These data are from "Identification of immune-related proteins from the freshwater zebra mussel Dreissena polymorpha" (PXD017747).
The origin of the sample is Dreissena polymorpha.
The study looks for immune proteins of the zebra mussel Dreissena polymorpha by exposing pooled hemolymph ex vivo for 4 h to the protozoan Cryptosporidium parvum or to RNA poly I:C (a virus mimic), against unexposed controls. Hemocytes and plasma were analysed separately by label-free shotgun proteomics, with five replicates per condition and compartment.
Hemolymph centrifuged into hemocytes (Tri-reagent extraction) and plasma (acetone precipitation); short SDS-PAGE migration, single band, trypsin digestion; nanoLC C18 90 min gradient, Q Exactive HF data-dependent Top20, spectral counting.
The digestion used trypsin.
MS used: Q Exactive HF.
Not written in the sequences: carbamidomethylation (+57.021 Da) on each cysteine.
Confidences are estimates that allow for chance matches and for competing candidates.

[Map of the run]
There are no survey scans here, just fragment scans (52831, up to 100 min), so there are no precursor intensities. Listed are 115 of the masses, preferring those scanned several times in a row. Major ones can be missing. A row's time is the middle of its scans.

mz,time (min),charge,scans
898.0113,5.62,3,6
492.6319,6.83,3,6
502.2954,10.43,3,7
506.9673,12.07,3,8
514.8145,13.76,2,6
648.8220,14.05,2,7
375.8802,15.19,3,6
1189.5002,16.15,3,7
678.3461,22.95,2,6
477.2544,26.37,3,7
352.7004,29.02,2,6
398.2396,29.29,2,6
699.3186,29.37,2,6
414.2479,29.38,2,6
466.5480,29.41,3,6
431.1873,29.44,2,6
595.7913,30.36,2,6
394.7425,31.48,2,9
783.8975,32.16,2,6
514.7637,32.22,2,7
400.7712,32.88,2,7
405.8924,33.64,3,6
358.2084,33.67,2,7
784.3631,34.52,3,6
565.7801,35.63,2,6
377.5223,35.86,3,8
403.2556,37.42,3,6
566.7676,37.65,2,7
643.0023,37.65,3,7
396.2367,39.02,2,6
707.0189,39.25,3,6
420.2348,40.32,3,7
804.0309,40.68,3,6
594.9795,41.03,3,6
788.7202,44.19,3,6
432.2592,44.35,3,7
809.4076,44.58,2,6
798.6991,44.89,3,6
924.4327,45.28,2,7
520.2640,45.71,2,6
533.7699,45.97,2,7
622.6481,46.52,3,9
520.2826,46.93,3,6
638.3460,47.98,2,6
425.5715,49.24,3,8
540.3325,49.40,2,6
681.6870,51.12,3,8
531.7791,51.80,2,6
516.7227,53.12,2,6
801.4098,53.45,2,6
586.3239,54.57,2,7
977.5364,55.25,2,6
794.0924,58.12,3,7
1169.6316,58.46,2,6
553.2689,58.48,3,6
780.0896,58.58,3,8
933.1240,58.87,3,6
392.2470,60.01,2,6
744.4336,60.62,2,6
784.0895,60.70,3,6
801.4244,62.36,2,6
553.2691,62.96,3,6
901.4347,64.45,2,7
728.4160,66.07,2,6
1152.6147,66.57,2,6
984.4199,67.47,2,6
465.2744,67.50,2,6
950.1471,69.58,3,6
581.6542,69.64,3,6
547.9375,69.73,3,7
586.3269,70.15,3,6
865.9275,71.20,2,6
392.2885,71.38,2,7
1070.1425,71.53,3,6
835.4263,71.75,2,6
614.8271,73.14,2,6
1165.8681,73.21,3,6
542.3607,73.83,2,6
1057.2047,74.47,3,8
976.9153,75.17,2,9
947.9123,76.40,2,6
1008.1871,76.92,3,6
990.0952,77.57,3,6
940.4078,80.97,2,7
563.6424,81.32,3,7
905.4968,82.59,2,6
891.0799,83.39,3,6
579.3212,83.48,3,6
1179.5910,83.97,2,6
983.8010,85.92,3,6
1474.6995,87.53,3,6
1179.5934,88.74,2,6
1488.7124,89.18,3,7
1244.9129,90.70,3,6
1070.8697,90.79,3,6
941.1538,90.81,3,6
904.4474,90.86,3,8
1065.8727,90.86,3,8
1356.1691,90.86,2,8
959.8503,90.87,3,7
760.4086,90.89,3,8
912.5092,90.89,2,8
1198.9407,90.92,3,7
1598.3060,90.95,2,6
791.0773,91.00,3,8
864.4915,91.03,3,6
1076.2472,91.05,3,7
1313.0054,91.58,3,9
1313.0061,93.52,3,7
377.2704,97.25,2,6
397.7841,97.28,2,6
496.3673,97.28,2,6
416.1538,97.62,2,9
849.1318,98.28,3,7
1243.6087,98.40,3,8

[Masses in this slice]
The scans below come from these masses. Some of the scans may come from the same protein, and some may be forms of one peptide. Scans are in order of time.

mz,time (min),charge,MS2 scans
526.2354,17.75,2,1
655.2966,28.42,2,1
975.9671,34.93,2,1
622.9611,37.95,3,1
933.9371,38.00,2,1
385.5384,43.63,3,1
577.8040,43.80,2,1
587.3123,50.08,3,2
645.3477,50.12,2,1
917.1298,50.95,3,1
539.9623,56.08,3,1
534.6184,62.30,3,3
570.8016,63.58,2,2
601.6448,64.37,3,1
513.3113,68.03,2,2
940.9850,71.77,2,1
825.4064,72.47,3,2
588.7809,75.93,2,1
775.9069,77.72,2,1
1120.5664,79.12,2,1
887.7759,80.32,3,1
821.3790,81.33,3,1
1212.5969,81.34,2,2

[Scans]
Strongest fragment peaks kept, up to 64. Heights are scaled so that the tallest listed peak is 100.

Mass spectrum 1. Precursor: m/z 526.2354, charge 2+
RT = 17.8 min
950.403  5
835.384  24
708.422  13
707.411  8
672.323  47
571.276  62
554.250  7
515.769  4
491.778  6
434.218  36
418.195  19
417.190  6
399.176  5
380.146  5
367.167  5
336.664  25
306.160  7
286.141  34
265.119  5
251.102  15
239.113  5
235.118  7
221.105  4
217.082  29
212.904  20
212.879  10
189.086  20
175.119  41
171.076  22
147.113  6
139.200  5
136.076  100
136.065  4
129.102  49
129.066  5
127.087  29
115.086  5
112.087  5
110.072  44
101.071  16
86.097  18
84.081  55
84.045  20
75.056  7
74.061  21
Fragment annotation:
mz,ion
175.119,y1 +R
306.160,y2 +M
434.218,y3 +Q
571.276,y4 +H
286.141,y4++
672.323,y5 +T
336.664,y5++
835.384,y6 +Y
418.195,y6++
950.403,y7 +D
217.082,b2 +TD
380.146,b3 +Y
417.190,y3-NH3
554.250,y4-NH3
74.061,a1
189.086,a2
239.113,TH internal
265.119,YT internal
84.045,imm Q-NH3
101.071,imm Q
110.072,imm H
112.087,imm R-NH3
136.076,imm Y
Peptide: TDYTHQMR
Probability correct: 0.99
Also possible: none

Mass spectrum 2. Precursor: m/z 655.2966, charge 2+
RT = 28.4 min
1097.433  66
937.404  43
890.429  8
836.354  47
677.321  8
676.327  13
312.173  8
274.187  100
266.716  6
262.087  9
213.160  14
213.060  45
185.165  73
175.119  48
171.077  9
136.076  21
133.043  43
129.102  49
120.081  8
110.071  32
Fragment annotation:
mz,ion
175.119,y1 +R
274.187,y2 +V
676.327,y6
836.354,y7 +C
937.404,y8 +T
1097.433,y9 +C
213.160,b2 +VI
185.165,a2
262.087,CT internal
133.043,imm C(cam)
Peptide: VICTCSEADVR
Probability correct: 0.99
Also possible: none

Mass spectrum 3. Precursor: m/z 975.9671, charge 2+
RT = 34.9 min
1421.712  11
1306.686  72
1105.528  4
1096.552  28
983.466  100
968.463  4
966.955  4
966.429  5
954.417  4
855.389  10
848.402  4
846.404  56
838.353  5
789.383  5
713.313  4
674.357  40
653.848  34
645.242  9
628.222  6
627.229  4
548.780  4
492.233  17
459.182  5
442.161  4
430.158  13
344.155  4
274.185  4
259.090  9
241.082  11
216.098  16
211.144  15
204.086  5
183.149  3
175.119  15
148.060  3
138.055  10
Fragment annotation:
mz,ion
175.119,y1 +R
274.185,y2 +V
674.357,y6
789.383,y7 +D
846.404,y8 +G
983.466,y9 +H
492.233,y9++
1096.552,y10 +I
548.780,y10++
1306.686,y12 +PL
653.848,y12++
1421.712,y13 +D
216.098,b2 +TN
344.155,b3 +Q
459.182,b4 +D
645.242,b6 +AD
855.389,b8 +PL
968.463,b9 +I
1105.528,b10 +H
966.429,y9-NH3
442.161,b4-NH3
627.229,b6-H2O
628.222,b6-NH3
838.353,b8-NH3
966.955,parent-H2O++
183.149,PL-CO internal
211.144,PL internal
430.158,QDAD internal
Peptide: TNQDADPLIHGDSQNAVR
Probability correct: 0.75
Also possible: none of these (0.25)

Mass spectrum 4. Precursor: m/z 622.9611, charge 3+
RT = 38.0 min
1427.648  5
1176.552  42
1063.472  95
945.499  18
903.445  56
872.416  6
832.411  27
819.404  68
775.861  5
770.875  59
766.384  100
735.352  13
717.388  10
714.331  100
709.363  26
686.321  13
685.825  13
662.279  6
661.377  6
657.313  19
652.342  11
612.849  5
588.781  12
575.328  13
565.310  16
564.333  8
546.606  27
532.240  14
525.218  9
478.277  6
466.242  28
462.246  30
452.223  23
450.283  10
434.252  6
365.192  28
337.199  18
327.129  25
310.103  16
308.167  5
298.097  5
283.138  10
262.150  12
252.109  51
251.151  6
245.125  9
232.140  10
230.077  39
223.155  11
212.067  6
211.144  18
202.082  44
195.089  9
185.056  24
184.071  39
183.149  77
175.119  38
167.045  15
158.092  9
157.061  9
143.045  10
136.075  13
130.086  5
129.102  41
Fragment annotation:
mz,ion
175.119,y1 +R
262.150,y2 +S
466.242,y4 +GF
565.310,y5 +V
652.342,y6 +S
709.363,y7 +G
766.384,y8 +G
903.445,y9 +H
452.223,y9++
1063.472,y10 +C
532.240,y10++
1176.552,y11 +I
588.781,y11++
657.313,y12++ +H
685.825,y13++ +G
1427.648,y14 +G
714.331,y14++
770.875,y15++ +L
819.404,y16++ +P
546.606,y16+++
230.077,b2 +ND
327.129,b3 +P
158.092,y1-NH3
245.125,y2-NH3
212.067,b2-H2O
310.103,b3-NH3
202.082,a2
183.149,PL-CO internal
195.089,GH internal
211.144,PL internal
223.155,HI-CO internal
251.151,HI internal
252.109,GGH internal
298.097,CH internal
365.192,LGGH internal
462.246,PLGGH internal
575.328,PLGGHI internal
686.321,y13++ iso1
Peptide: NDPLGGHICHGGSVGFSR
Probability correct: 0.99
Also possible: none

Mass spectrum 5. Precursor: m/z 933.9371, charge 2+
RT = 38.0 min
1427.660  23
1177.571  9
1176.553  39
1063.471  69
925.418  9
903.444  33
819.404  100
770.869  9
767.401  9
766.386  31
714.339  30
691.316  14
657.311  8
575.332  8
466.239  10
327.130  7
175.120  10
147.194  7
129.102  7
Same neutral mass as scan 4, at another charge and at about the same time. The peaks in common include that scan's y9, y10, y11, y12++, y14, y14++, y15++ and y16++.
Fragment annotation:
mz,ion
175.120,y1 +R
466.239,y4 +GFS
766.386,y8
903.444,y9 +H
1063.471,y10 +C
1176.553,y11 +I
657.311,y12++ +H
1427.660,y14 +GG
714.339,y14++
770.869,y15++ +L
819.404,y16++ +P
327.130,b3 +NDP
691.316,b7
925.418,parent-NH3++
575.332,PLGGHI internal
Peptide: NDPLGGHICHGGSVGFSR
Probability correct: 0.99
Also possible: none

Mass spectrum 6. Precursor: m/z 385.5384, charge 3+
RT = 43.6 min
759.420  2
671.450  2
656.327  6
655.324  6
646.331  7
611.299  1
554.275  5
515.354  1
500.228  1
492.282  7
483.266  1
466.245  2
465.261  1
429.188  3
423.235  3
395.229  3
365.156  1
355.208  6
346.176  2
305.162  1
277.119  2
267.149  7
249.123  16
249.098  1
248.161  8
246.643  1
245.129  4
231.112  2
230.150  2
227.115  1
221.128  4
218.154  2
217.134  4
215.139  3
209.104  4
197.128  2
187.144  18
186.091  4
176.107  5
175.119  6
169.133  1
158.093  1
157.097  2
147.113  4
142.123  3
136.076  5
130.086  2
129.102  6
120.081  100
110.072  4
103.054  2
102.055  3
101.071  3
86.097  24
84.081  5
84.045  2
Fragment annotation:
mz,ion
147.113,y1 +K
218.154,y2 +A
355.208,y3 +H
483.266,y4 +Q
646.331,y5 +Y
759.420,y6 +L
129.102,y1-H2O
130.086,y1-NH3
466.245,y4-NH3
267.149,a2
187.144,TL-CO internal
197.128,TL-H2O internal
209.104,HA internal
215.139,TL internal
221.128,FT-CO internal
231.112,FT-H2O internal
249.123,FT internal
429.188,YQH internal
500.228,YQHA internal
84.045,imm Q-NH3
84.081,imm K-NH3
86.097,imm L/I
101.071,imm Q
110.072,imm H
120.081,imm F
136.076,imm Y
Peptide: FFTLYQHAK
Probability correct: 0.90
Also possible: FTFLYQHAK (0.10)
The peaks leave doubt about the order of one residue pair.

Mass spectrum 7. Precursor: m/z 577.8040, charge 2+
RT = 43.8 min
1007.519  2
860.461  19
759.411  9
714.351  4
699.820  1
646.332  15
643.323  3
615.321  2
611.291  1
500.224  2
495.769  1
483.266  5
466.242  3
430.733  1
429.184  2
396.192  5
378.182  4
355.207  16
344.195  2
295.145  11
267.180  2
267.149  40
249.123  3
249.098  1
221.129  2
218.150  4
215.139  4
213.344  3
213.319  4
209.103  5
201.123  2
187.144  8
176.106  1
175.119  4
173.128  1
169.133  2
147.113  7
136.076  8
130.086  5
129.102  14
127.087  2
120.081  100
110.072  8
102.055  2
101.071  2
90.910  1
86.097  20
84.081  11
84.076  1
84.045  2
Same neutral mass as scan 6, in a different charge state and at about the same time. Recurring here: that scan's y1, y2, y3, y4, y5 and y6.
Fragment annotation:
mz,ion
147.113,y1 +K
218.150,y2 +A
355.207,y3 +H
483.266,y4 +Q
646.332,y5 +Y
759.411,y6 +L
860.461,y7 +T
430.733,y7++
1007.519,y8 +F
295.145,b2 +FF
396.192,b3 +T
129.102,y1-H2O
130.086,y1-NH3
201.123,y2-NH3
466.242,y4-NH3
378.182,b3-H2O
267.149,a2
187.144,TL-CO internal
209.103,HA internal
215.139,TL internal
221.129,FT-CO internal
249.123,FT internal
429.184,YQH internal
500.224,YQHA internal
84.045,imm Q-NH3
84.081,imm K-NH3
86.097,imm L/I
101.071,imm Q
110.072,imm H
120.081,imm F
136.076,imm Y
Peptide: FFTLYQHAK
Probability correct: 0.99
Also possible: none

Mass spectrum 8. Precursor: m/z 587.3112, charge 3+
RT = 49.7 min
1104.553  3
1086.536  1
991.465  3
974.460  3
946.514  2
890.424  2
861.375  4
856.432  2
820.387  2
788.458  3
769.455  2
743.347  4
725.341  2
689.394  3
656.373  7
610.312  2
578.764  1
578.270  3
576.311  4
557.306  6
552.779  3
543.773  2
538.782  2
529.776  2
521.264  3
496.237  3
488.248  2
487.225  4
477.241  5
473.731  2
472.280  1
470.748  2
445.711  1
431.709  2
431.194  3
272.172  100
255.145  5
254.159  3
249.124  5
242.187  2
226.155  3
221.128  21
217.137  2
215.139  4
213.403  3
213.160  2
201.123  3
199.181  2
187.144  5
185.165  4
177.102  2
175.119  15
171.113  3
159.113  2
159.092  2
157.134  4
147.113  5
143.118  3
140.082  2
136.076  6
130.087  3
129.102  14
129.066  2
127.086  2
Fragment annotation:
mz,ion
175.119,y1 +R
272.172,y2 +P
557.306,y5 +AVD
656.373,y6 +V
769.455,y7 +L
249.124,b2 +TF
743.347,b6
890.424,b7 +F
445.711,b7++
991.465,b8 +T
496.237,b8++
1104.553,b9 +L
552.779,b9++
254.159,y2-H2O
255.145,y2-NH3
610.312,b5-H2O
725.341,b6-H2O
487.225,b8-H2O++
1086.536,b9-H2O
543.773,b9-H2O++
221.128,a2
143.118,VA-CO internal
171.113,VA internal
185.165,LV-CO internal
187.144,TL-CO internal
213.160,LV internal
215.139,TL internal
Peptide: TFNKHDFTLVAVDPR
Probability correct: 0.99
Also possible: none

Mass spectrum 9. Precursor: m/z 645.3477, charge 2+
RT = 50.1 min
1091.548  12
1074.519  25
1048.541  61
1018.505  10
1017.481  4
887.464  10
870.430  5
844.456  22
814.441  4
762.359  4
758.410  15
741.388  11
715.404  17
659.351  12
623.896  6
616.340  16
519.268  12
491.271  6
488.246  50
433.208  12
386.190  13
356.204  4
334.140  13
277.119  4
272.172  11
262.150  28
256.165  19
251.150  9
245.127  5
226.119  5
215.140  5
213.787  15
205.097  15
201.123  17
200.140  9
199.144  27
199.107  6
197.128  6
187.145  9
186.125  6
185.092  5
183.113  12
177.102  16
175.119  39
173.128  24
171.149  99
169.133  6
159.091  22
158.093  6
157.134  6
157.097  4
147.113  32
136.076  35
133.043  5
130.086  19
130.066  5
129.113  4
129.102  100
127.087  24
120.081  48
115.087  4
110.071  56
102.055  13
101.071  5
Fragment annotation:
mz,ion
175.119,y1 +R
262.150,y2 +S
488.246,y4 +PE
659.351,y5 +K[+43.0058]
758.410,y6 +V
887.464,y7 +E
1091.548,y9 +GF
199.144,b2 +VV
256.165,b3 +G
158.093,y1-NH3
245.127,y2-NH3
741.388,y6-NH3
870.430,y7-NH3
1074.519,y9-NH3
171.149,a2
334.140,GFE internal
433.208,VGFE internal
102.055,imm E
120.081,imm F
129.113,imm R
Peptide: VVGFEVK[+43.0058]PESR
Probability correct: 0.80
Also possible: none of these (0.20)

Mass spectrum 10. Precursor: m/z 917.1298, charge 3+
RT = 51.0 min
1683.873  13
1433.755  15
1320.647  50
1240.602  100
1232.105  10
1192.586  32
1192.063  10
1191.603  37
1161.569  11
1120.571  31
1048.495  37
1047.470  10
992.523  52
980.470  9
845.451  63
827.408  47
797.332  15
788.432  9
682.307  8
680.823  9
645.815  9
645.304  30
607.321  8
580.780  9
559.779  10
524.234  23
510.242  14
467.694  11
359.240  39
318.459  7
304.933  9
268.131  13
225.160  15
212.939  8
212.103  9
Fragment annotation:
mz,ion
359.240,y3 +LAR
788.432,y7
845.451,y8 +G
992.523,y9 +F
1120.571,y10 +Q
1191.603,y11 +A
1320.647,y12 +E
1433.755,y13 +I
1683.873,y15 +HL
1048.495,y18++ +HCD
1192.063,y21++ +STV
1240.602,y22++ +P
827.408,y22+++
1232.105,y22-NH3++
Peptide: VAVPSTVHCDHLIEAQFGGEKDLAR
Probability correct: 0.75
Also possible: none of these (0.25)

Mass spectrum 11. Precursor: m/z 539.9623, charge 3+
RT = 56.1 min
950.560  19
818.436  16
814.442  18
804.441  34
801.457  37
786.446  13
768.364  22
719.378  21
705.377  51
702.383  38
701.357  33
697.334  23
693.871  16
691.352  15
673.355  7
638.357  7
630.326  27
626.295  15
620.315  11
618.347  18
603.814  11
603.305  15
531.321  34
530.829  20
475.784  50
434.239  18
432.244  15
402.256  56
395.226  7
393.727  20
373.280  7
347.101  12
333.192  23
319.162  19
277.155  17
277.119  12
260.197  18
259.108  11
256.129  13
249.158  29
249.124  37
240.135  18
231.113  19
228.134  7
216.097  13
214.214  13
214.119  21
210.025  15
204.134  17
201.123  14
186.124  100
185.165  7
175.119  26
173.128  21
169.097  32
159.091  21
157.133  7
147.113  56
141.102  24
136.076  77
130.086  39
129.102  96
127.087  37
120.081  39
Fragment annotation:
mz,ion
147.113,y1 +K
333.192,y2 +W
434.239,y3 +T
620.315,y4 +W
691.352,y5 +A
804.441,y6 +I
630.326,b5
701.357,b6 +A
814.442,b7 +I
129.102,y1-H2O
130.086,y1-NH3
786.446,a7
159.091,imm W
Peptide: KRTEDAIIAWTWK
Probability correct: 0.99
Also possible: none
Another precursor seems to contribute: EFVSSVLDGK/2 at m/z 540.78, with y2 204.134, b2 277.119, y3 319.162, y4 432.244, y6 618.347, y7 705.377

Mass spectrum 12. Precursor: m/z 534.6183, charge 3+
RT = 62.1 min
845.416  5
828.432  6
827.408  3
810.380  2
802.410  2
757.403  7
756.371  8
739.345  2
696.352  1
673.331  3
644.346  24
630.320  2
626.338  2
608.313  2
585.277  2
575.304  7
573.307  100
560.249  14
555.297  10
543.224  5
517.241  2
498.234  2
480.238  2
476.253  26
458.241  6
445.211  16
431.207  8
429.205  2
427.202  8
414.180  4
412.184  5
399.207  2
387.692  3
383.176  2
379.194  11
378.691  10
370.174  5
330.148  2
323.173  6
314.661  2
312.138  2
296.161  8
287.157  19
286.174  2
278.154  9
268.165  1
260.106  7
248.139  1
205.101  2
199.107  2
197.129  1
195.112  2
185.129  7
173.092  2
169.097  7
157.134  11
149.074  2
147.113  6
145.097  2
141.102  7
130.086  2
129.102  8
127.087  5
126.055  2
Fragment annotation: nothing assigned
Peptide: none found

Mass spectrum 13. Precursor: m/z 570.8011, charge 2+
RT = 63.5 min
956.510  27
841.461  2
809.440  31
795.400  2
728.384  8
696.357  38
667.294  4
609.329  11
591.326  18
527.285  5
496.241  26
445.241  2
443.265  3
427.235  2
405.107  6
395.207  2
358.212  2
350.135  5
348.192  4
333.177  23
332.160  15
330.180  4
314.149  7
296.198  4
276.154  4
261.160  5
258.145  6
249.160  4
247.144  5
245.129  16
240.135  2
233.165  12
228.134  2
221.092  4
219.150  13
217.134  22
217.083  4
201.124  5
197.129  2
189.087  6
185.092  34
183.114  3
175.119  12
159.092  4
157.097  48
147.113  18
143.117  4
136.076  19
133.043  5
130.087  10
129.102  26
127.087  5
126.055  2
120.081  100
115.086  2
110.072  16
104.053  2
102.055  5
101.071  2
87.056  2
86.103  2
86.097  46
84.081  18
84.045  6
Fragment annotation:
mz,ion
147.113,y1 +K
276.154,y2 +E
333.177,y3 +G
496.241,y4 +Y
609.329,y5 +L
696.357,y6 +S
809.440,y7 +L
956.510,y8 +F
527.285,y9++ +P
185.092,b2 +SP
332.160,b3 +F
445.241,b4 +L
129.102,y1-H2O
130.087,y1-NH3
258.145,y2-H2O
314.149,b3-H2O
427.235,b4-H2O
157.097,a2
183.114,LS-H2O internal
201.124,LS internal
217.134,PF-CO internal
221.092,YG internal
233.165,FL-CO internal
245.129,PF internal
261.160,FL internal
330.180,FLS-H2O internal
348.192,FLS internal
350.135,YGE internal
358.212,PFL internal
84.045,imm E-H2O
84.081,imm K-NH3
86.097,imm L/I
102.055,imm E
120.081,imm F
136.076,imm Y
Peptide: SPFLSLYGEK
Probability correct: 0.99
Also possible: none

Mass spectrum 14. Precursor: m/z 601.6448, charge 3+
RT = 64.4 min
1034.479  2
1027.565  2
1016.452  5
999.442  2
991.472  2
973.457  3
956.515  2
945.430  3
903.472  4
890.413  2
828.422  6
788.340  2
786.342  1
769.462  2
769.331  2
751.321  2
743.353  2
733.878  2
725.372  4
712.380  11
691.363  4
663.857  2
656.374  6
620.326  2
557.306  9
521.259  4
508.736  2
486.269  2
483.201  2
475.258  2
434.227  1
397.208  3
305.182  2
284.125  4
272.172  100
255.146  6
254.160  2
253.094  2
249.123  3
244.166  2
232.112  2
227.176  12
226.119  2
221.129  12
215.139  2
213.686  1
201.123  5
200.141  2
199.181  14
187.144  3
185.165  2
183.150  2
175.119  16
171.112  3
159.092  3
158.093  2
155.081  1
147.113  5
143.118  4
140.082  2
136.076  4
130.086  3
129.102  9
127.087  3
Fragment annotation: nothing assigned
Peptide: unassigned

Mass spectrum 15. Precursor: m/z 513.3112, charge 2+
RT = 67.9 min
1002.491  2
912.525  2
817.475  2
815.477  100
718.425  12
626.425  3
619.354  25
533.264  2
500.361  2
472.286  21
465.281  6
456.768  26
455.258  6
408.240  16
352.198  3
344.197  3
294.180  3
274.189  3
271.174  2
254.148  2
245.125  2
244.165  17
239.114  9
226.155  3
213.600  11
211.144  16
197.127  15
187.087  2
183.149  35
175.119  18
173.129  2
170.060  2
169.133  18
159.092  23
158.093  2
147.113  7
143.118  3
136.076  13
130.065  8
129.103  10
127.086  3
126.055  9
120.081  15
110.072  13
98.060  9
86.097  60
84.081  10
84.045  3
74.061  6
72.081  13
Fragment annotation:
mz,ion
175.119,y1 +R
472.286,y4 +PLS
619.354,y5 +F
718.425,y6 +V
815.477,y7 +P
408.240,y7++
912.525,y8 +P
456.768,y8++
211.144,b2 +LP
158.093,y1-NH3
245.125,y2-NH3
455.258,y4-NH3
183.149,a2
169.133,PV-CO internal
197.127,PV internal
294.180,PPV internal
344.197,PVF internal
72.081,imm V
86.097,imm L/I
120.081,imm F
Peptide: LPPVFPLSR
Probability correct: 0.98
Also possible: none

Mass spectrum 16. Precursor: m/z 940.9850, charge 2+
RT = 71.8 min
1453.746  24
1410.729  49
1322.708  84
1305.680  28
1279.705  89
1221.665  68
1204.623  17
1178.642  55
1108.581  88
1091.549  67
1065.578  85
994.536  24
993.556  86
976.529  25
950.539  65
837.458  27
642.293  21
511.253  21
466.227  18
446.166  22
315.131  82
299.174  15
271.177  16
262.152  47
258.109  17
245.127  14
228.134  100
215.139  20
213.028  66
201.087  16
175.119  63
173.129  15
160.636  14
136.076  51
Fragment annotation:
mz,ion
175.119,y1 +R
262.152,y2 +S
837.458,y6
993.556,y8 +GV
1108.581,y9 +D
1221.665,y10 +I
1322.708,y11 +T
1453.746,y12 +M
228.134,b3 +IGG
299.174,b4 +A
245.127,y2-NH3
976.529,y8-NH3
1091.549,y9-NH3
1204.623,y10-NH3
1305.680,y11-NH3
642.293,b7-H2O
271.177,a4
201.087,AE internal
215.139,TI internal
258.109,GAE internal
315.131,GGAE internal
136.076,imm Y
Peptide: IGGAEMTIDGVQYK[+43.0058]LSR
Probability correct: 0.85
Also possible: none of these (0.15)

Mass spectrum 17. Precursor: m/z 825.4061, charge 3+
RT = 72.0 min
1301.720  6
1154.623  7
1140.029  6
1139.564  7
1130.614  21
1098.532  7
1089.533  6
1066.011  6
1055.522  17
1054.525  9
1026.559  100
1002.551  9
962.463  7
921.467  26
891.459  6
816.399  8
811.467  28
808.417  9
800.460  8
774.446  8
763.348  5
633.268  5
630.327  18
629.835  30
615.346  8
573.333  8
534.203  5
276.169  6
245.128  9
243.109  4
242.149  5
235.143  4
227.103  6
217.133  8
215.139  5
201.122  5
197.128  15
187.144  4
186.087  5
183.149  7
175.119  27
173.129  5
Fragment annotation:
mz,ion
175.119,y1 +R
573.333,y5
800.460,y7 +NL
1026.559,y9 +PE
1301.720,y11 +FK
808.417,y15++
921.467,y17++ +PE
1066.011,y19++ +CE
197.128,b2 +VP
633.268,b5 +FCE
186.087,GGA internal
217.133,PF-CO internal
227.103,EP internal
245.128,PF internal
276.169,FK internal
534.203,PFCE internal
Peptide: VPFCEPEGGAEFKPENLGEVLR
Probability correct: 0.90
Also possible: none

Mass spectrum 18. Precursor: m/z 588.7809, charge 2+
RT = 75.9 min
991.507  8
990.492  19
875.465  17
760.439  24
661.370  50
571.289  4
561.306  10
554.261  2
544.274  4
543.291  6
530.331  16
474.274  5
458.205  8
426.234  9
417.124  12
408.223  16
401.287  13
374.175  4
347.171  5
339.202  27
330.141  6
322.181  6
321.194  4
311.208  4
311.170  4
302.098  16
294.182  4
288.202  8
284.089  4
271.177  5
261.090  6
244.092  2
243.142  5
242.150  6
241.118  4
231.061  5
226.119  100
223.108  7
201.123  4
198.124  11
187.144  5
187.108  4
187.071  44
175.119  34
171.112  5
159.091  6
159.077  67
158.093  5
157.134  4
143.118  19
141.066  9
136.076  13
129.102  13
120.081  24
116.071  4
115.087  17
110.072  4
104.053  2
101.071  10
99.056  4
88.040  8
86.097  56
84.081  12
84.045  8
Fragment annotation:
mz,ion
175.119,y1 +R
288.202,y2 +I
401.287,y3 +L
530.331,y4 +E
661.370,y5 +M
760.439,y6 +V
875.465,y7 +D
990.492,y8 +D
187.071,b2 +DA
302.098,b3 +D
417.124,b4 +D
158.093,y1-NH3
271.177,y2-NH3
322.181,y5-H2O++
284.089,b3-H2O
88.040,a1
159.077,a2
231.061,DD internal
261.090,ME internal
374.175,MEL internal
84.045,imm E-H2O
86.097,imm L/I
104.053,imm M
Peptide: DADDVMELIR
Probability correct: 0.99
Also possible: none

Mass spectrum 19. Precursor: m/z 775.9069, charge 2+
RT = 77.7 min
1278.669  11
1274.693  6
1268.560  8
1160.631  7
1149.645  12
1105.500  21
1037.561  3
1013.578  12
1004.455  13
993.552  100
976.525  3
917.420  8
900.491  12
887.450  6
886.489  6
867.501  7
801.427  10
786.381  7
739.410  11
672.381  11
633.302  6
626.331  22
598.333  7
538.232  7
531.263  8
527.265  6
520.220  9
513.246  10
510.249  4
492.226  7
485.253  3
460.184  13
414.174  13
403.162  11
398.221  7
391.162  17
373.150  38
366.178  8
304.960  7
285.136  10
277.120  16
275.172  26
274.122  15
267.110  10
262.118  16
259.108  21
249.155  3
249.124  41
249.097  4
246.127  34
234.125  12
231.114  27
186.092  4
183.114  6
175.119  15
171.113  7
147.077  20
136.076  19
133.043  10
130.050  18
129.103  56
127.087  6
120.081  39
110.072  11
Fragment annotation:
mz,ion
147.077,y1 +Q
275.172,y2 +K
672.381,y5 +HFL
801.427,y6 +E
900.491,y7 +V
1013.578,y8 +L
1274.693,y10 +NF
277.120,b2 +EF
391.162,b3 +N
538.232,b4 +F
130.050,y1-NH3
259.108,b2-H2O
373.150,b3-H2O
520.220,b4-H2O
633.302,b5-H2O
249.124,a2
366.178,VEH internal
398.221,HFL internal
513.246,VEHF internal
527.265,EHFL internal
110.072,imm H
120.081,imm F
Peptide: EFNFLVEHFLKQ
Probability correct: 0.99
Also possible: none
Another precursor seems to contribute: LGLYTSMFEYATR/2 at m/z 776.38, with b2 171.113, y1 175.119, y6 786.381, y7 917.420, y8 1004.455, y9 1105.500, y10 1268.560

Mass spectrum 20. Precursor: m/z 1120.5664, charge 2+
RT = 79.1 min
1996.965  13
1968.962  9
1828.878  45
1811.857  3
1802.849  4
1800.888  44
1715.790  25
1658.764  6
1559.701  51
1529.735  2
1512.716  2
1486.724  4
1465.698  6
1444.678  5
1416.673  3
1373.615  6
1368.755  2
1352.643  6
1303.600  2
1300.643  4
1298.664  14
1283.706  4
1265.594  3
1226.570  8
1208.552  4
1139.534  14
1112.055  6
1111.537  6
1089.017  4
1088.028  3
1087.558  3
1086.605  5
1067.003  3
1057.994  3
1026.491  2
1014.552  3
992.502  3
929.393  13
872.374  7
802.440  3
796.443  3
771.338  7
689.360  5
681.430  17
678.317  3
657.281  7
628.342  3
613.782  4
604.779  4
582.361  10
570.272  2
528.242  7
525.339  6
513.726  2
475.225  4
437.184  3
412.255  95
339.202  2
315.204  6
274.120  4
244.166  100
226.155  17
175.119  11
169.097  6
Fragment annotation:
mz,ion
244.166,y2 +PK
315.204,y3 +A
412.255,y4 +P
525.339,y5 +I
582.361,y6 +G
681.430,y7 +V
1014.552,y10 +FAD
1368.755,y14
992.502,y19++
528.242,b4
657.281,b5 +E
771.338,b6 +N
872.374,b7 +T
929.393,b8 +G
1139.534,b10 +PL
570.272,b10++
1226.570,b11 +S
613.782,b11++
1373.615,b12 +F
1444.678,b13 +A
1559.701,b14 +D
1658.764,b15 +V
1715.790,b16 +G
1828.878,b17 +I
1996.965,b19 +PA
226.155,y2-H2O
1208.552,b11-H2O
604.779,b11-H2O++
678.317,b12-H2O++
1811.857,b17-NH3
1111.537,a10
1416.673,a13
1800.888,a17
1968.962,a19
1112.055,parent-NH3++
169.097,PA internal
339.202,GIPA internal
Peptide: [+42.0106]-VDRDENTGPLSFADVGIPAPK
Probability correct: 0.99
Also possible: none

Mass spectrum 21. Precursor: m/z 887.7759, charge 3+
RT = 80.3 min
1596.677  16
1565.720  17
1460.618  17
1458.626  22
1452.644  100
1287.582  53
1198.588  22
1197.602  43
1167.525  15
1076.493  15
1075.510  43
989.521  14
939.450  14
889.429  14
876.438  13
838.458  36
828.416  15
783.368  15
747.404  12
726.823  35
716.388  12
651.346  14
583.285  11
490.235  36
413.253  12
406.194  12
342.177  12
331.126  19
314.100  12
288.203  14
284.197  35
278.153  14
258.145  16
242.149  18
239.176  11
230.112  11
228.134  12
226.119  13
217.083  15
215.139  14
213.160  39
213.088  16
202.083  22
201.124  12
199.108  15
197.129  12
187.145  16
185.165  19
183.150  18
Fragment annotation:
mz,ion
1452.644,y12
726.823,y12++
1565.720,y13 +I
783.368,y13++
202.083,b2 +SN
331.126,b3 +E
258.145,y2-H2O
314.100,b3-NH3
342.177,INN internal
Peptide: SNEINNIVIVIPDDLRDFGTCEK
Probability correct: 0.60
Also possible: none of these (0.40)

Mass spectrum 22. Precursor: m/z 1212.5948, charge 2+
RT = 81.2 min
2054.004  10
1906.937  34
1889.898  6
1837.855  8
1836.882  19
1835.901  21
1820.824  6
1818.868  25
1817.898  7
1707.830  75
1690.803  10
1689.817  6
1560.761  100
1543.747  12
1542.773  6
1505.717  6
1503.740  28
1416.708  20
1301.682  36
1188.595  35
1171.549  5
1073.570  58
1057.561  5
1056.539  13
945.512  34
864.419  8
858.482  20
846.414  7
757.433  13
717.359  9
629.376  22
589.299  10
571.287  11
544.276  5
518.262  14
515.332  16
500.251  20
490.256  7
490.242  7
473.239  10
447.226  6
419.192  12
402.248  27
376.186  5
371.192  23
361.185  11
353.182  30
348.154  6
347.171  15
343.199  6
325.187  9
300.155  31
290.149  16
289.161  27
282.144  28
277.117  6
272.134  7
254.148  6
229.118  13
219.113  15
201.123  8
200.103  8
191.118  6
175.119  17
Fragment annotation:
mz,ion
175.119,y1 +R
289.161,y2 +N
402.248,y3 +L
515.332,y4 +L
629.376,y5 +N
757.433,y6 +Q
858.482,y7 +T
945.512,y8 +S
1073.570,y9 +Q
1188.595,y10 +D
1301.682,y11 +L
1416.708,y12 +D
1503.740,y13 +S
1560.761,y14 +G
1707.830,y15 +F
1835.901,y16 +Q
1906.937,y17 +A
2054.004,y18 +F
229.118,b2 +EV
300.155,b3 +A
371.192,b4 +A
518.262,b5 +F
589.299,b6 +A
717.359,b7 +Q
864.419,b8 +F
272.134,y2-NH3
1056.539,y9-NH3
1543.747,y14-NH3
1689.817,y15-H2O
1690.803,y15-NH3
1817.898,y16-H2O
1818.868,y16-NH3
1889.898,y17-NH3
282.144,b3-H2O
353.182,b4-H2O
500.251,b5-H2O
571.287,b6-H2O
846.414,b8-H2O
201.123,a2
343.199,a4
191.118,AF-CO internal
200.103,AQ internal
219.113,AF internal
290.149,AAF internal
347.171,FAQ internal
361.185,AAFA internal
Peptide: EVAAFAQFGSDLDQSTQNLLNR
Probability correct: 0.99
Also possible: none

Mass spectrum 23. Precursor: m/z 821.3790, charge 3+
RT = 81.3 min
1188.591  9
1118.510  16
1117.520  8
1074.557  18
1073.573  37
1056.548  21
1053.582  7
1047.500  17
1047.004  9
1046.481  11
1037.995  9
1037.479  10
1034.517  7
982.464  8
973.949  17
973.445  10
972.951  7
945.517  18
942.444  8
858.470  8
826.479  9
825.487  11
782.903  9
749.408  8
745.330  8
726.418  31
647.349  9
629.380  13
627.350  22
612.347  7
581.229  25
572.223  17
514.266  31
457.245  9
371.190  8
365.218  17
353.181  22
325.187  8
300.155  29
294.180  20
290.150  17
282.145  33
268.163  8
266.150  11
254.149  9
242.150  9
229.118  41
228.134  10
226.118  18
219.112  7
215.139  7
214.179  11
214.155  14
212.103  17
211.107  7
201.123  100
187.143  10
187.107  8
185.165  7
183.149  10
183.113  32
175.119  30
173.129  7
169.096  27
Fragment annotation:
mz,ion
175.119,y1 +R
629.380,y5
858.470,y7 +TQ
945.517,y8 +S
1073.573,y9 +Q
1188.591,y10 +D
972.951,y17++
1046.481,y18++ +F
1117.520,y20++ +AA
229.118,b2 +EV
300.155,b3 +A
371.190,b4 +A
612.347,y5-NH3
1056.548,y9-NH3
1037.479,y18-H2O++
211.107,b2-H2O
282.145,b3-H2O
353.181,b4-H2O
201.123,a2
219.112,AF internal
228.134,NL internal
242.150,VAA internal
290.150,AAF internal
457.245,TQNL internal
973.445,y17++ iso1
973.949,y17++ iso2
Peptide: EVAAFAQFGSDLDQSTQNLLNR and a calcium ion in place of two protons (+37.947 Da), position not fixed by the fragments
Probability correct: 0.40
Also possible: none of these (0.60)

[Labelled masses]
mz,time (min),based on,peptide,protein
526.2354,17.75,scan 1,TDYTHQMR,AB hydrolase-1 domain-containing protein (A0A9D4IEF1)
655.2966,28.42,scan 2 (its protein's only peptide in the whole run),VICTCSEADVR,Phosphofurin acidic cluster sorting protein 2 (A0A9D4QWE5) (rests on one peptide)
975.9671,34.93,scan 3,TNQDADPLIHGDSQNAVR (uncertain),-
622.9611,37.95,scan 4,NDPLGGHICHGGSVGFSR,Aldose 1-epimerase (A0A9D4KT75)
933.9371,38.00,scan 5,NDPLGGHICHGGSVGFSR,Aldose 1-epimerase (A0A9D4KT75)
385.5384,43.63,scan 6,FFTLYQHAK,AB hydrolase-1 domain-containing protein (A0A9D4IEF1)
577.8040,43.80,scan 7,FFTLYQHAK,AB hydrolase-1 domain-containing protein (A0A9D4IEF1)
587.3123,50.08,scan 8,TFNKHDFTLVAVDPR,AB hydrolase-1 domain-containing protein (A0A9D4IEF1)
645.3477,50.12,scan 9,VVGFEVK[+43.0058]PESR (uncertain),"Transmembrane 9 superfamily member (A0A9D4CU10), if the peptide is right"
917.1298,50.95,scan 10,VAVPSTVHCDHLIEAQFGGEKDLAR (uncertain),-
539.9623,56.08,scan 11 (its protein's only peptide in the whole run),KRTEDAIIAWTWK,Uncharacterized protein (A0A9D4M745) (rests on one peptide)
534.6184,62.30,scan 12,unassigned,-
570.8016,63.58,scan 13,SPFLSLYGEK,AB hydrolase-1 domain-containing protein (A0A9D4IEF1)
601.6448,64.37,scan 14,unassigned,-
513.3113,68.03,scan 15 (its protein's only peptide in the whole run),LPPVFPLSR,2-hydroxyacyl-CoA lyase 2 (A0A9D4DQY9) (rests on one peptide)
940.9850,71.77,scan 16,IGGAEMTIDGVQYK[+43.0058]LSR,Aldose 1-epimerase (A0A9D4KT75)
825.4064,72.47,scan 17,VPFCEPEGGAEFKPENLGEVLR,Transmembrane 9 superfamily member (A0A9D4CU10)
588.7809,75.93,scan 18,DADDVMELIR,AB hydrolase-1 domain-containing protein (A0A9D4IEF1)
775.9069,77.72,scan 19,EFNFLVEHFLKQ,AB hydrolase-1 domain-containing protein (A0A9D4IEF1)
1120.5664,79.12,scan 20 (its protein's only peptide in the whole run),[+42.0106]-VDRDENTGPLSFADVGIPAPK,DUF7789 domain-containing protein (A0A9D4GTL1) (rests on one peptide)
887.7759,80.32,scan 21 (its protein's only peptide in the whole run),SNEINNIVIVIPDDLRDFGTCEK (uncertain),"Uncharacterized protein (A0A9D4RMH9), if the peptide is right (rests on one peptide)"
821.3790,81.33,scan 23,"EVAAFAQFGSDLDQSTQNLLNR plus a calcium ion in place of two protons (+37.947 Da), site not determined (only a guess)","ATP synthase alpha subunit C-terminal domain-containing protein (A0A9D4QQG4), if the peptide is right"
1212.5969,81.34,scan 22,EVAAFAQFGSDLDQSTQNLLNR,ATP synthase alpha subunit C-terminal domain-containing protein (A0A9D4QQG4)

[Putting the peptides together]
- Scans 1, 6, 7, 8, 13, 18 and 19: 6 peptides of AB hydrolase-1 domain-containing protein (DPMN_170270, A0A9D4IEF1). These scans cover residues 34-42, 90-112, 132-141, 206-215 and 296-307 of its 307 residues.
- Scans 4, 5 and 16: 2 peptides of Aldose 1-epimerase (DPMN_086920, A0A9D4KT75). These scans cover residues 84-118 of its 353 residues.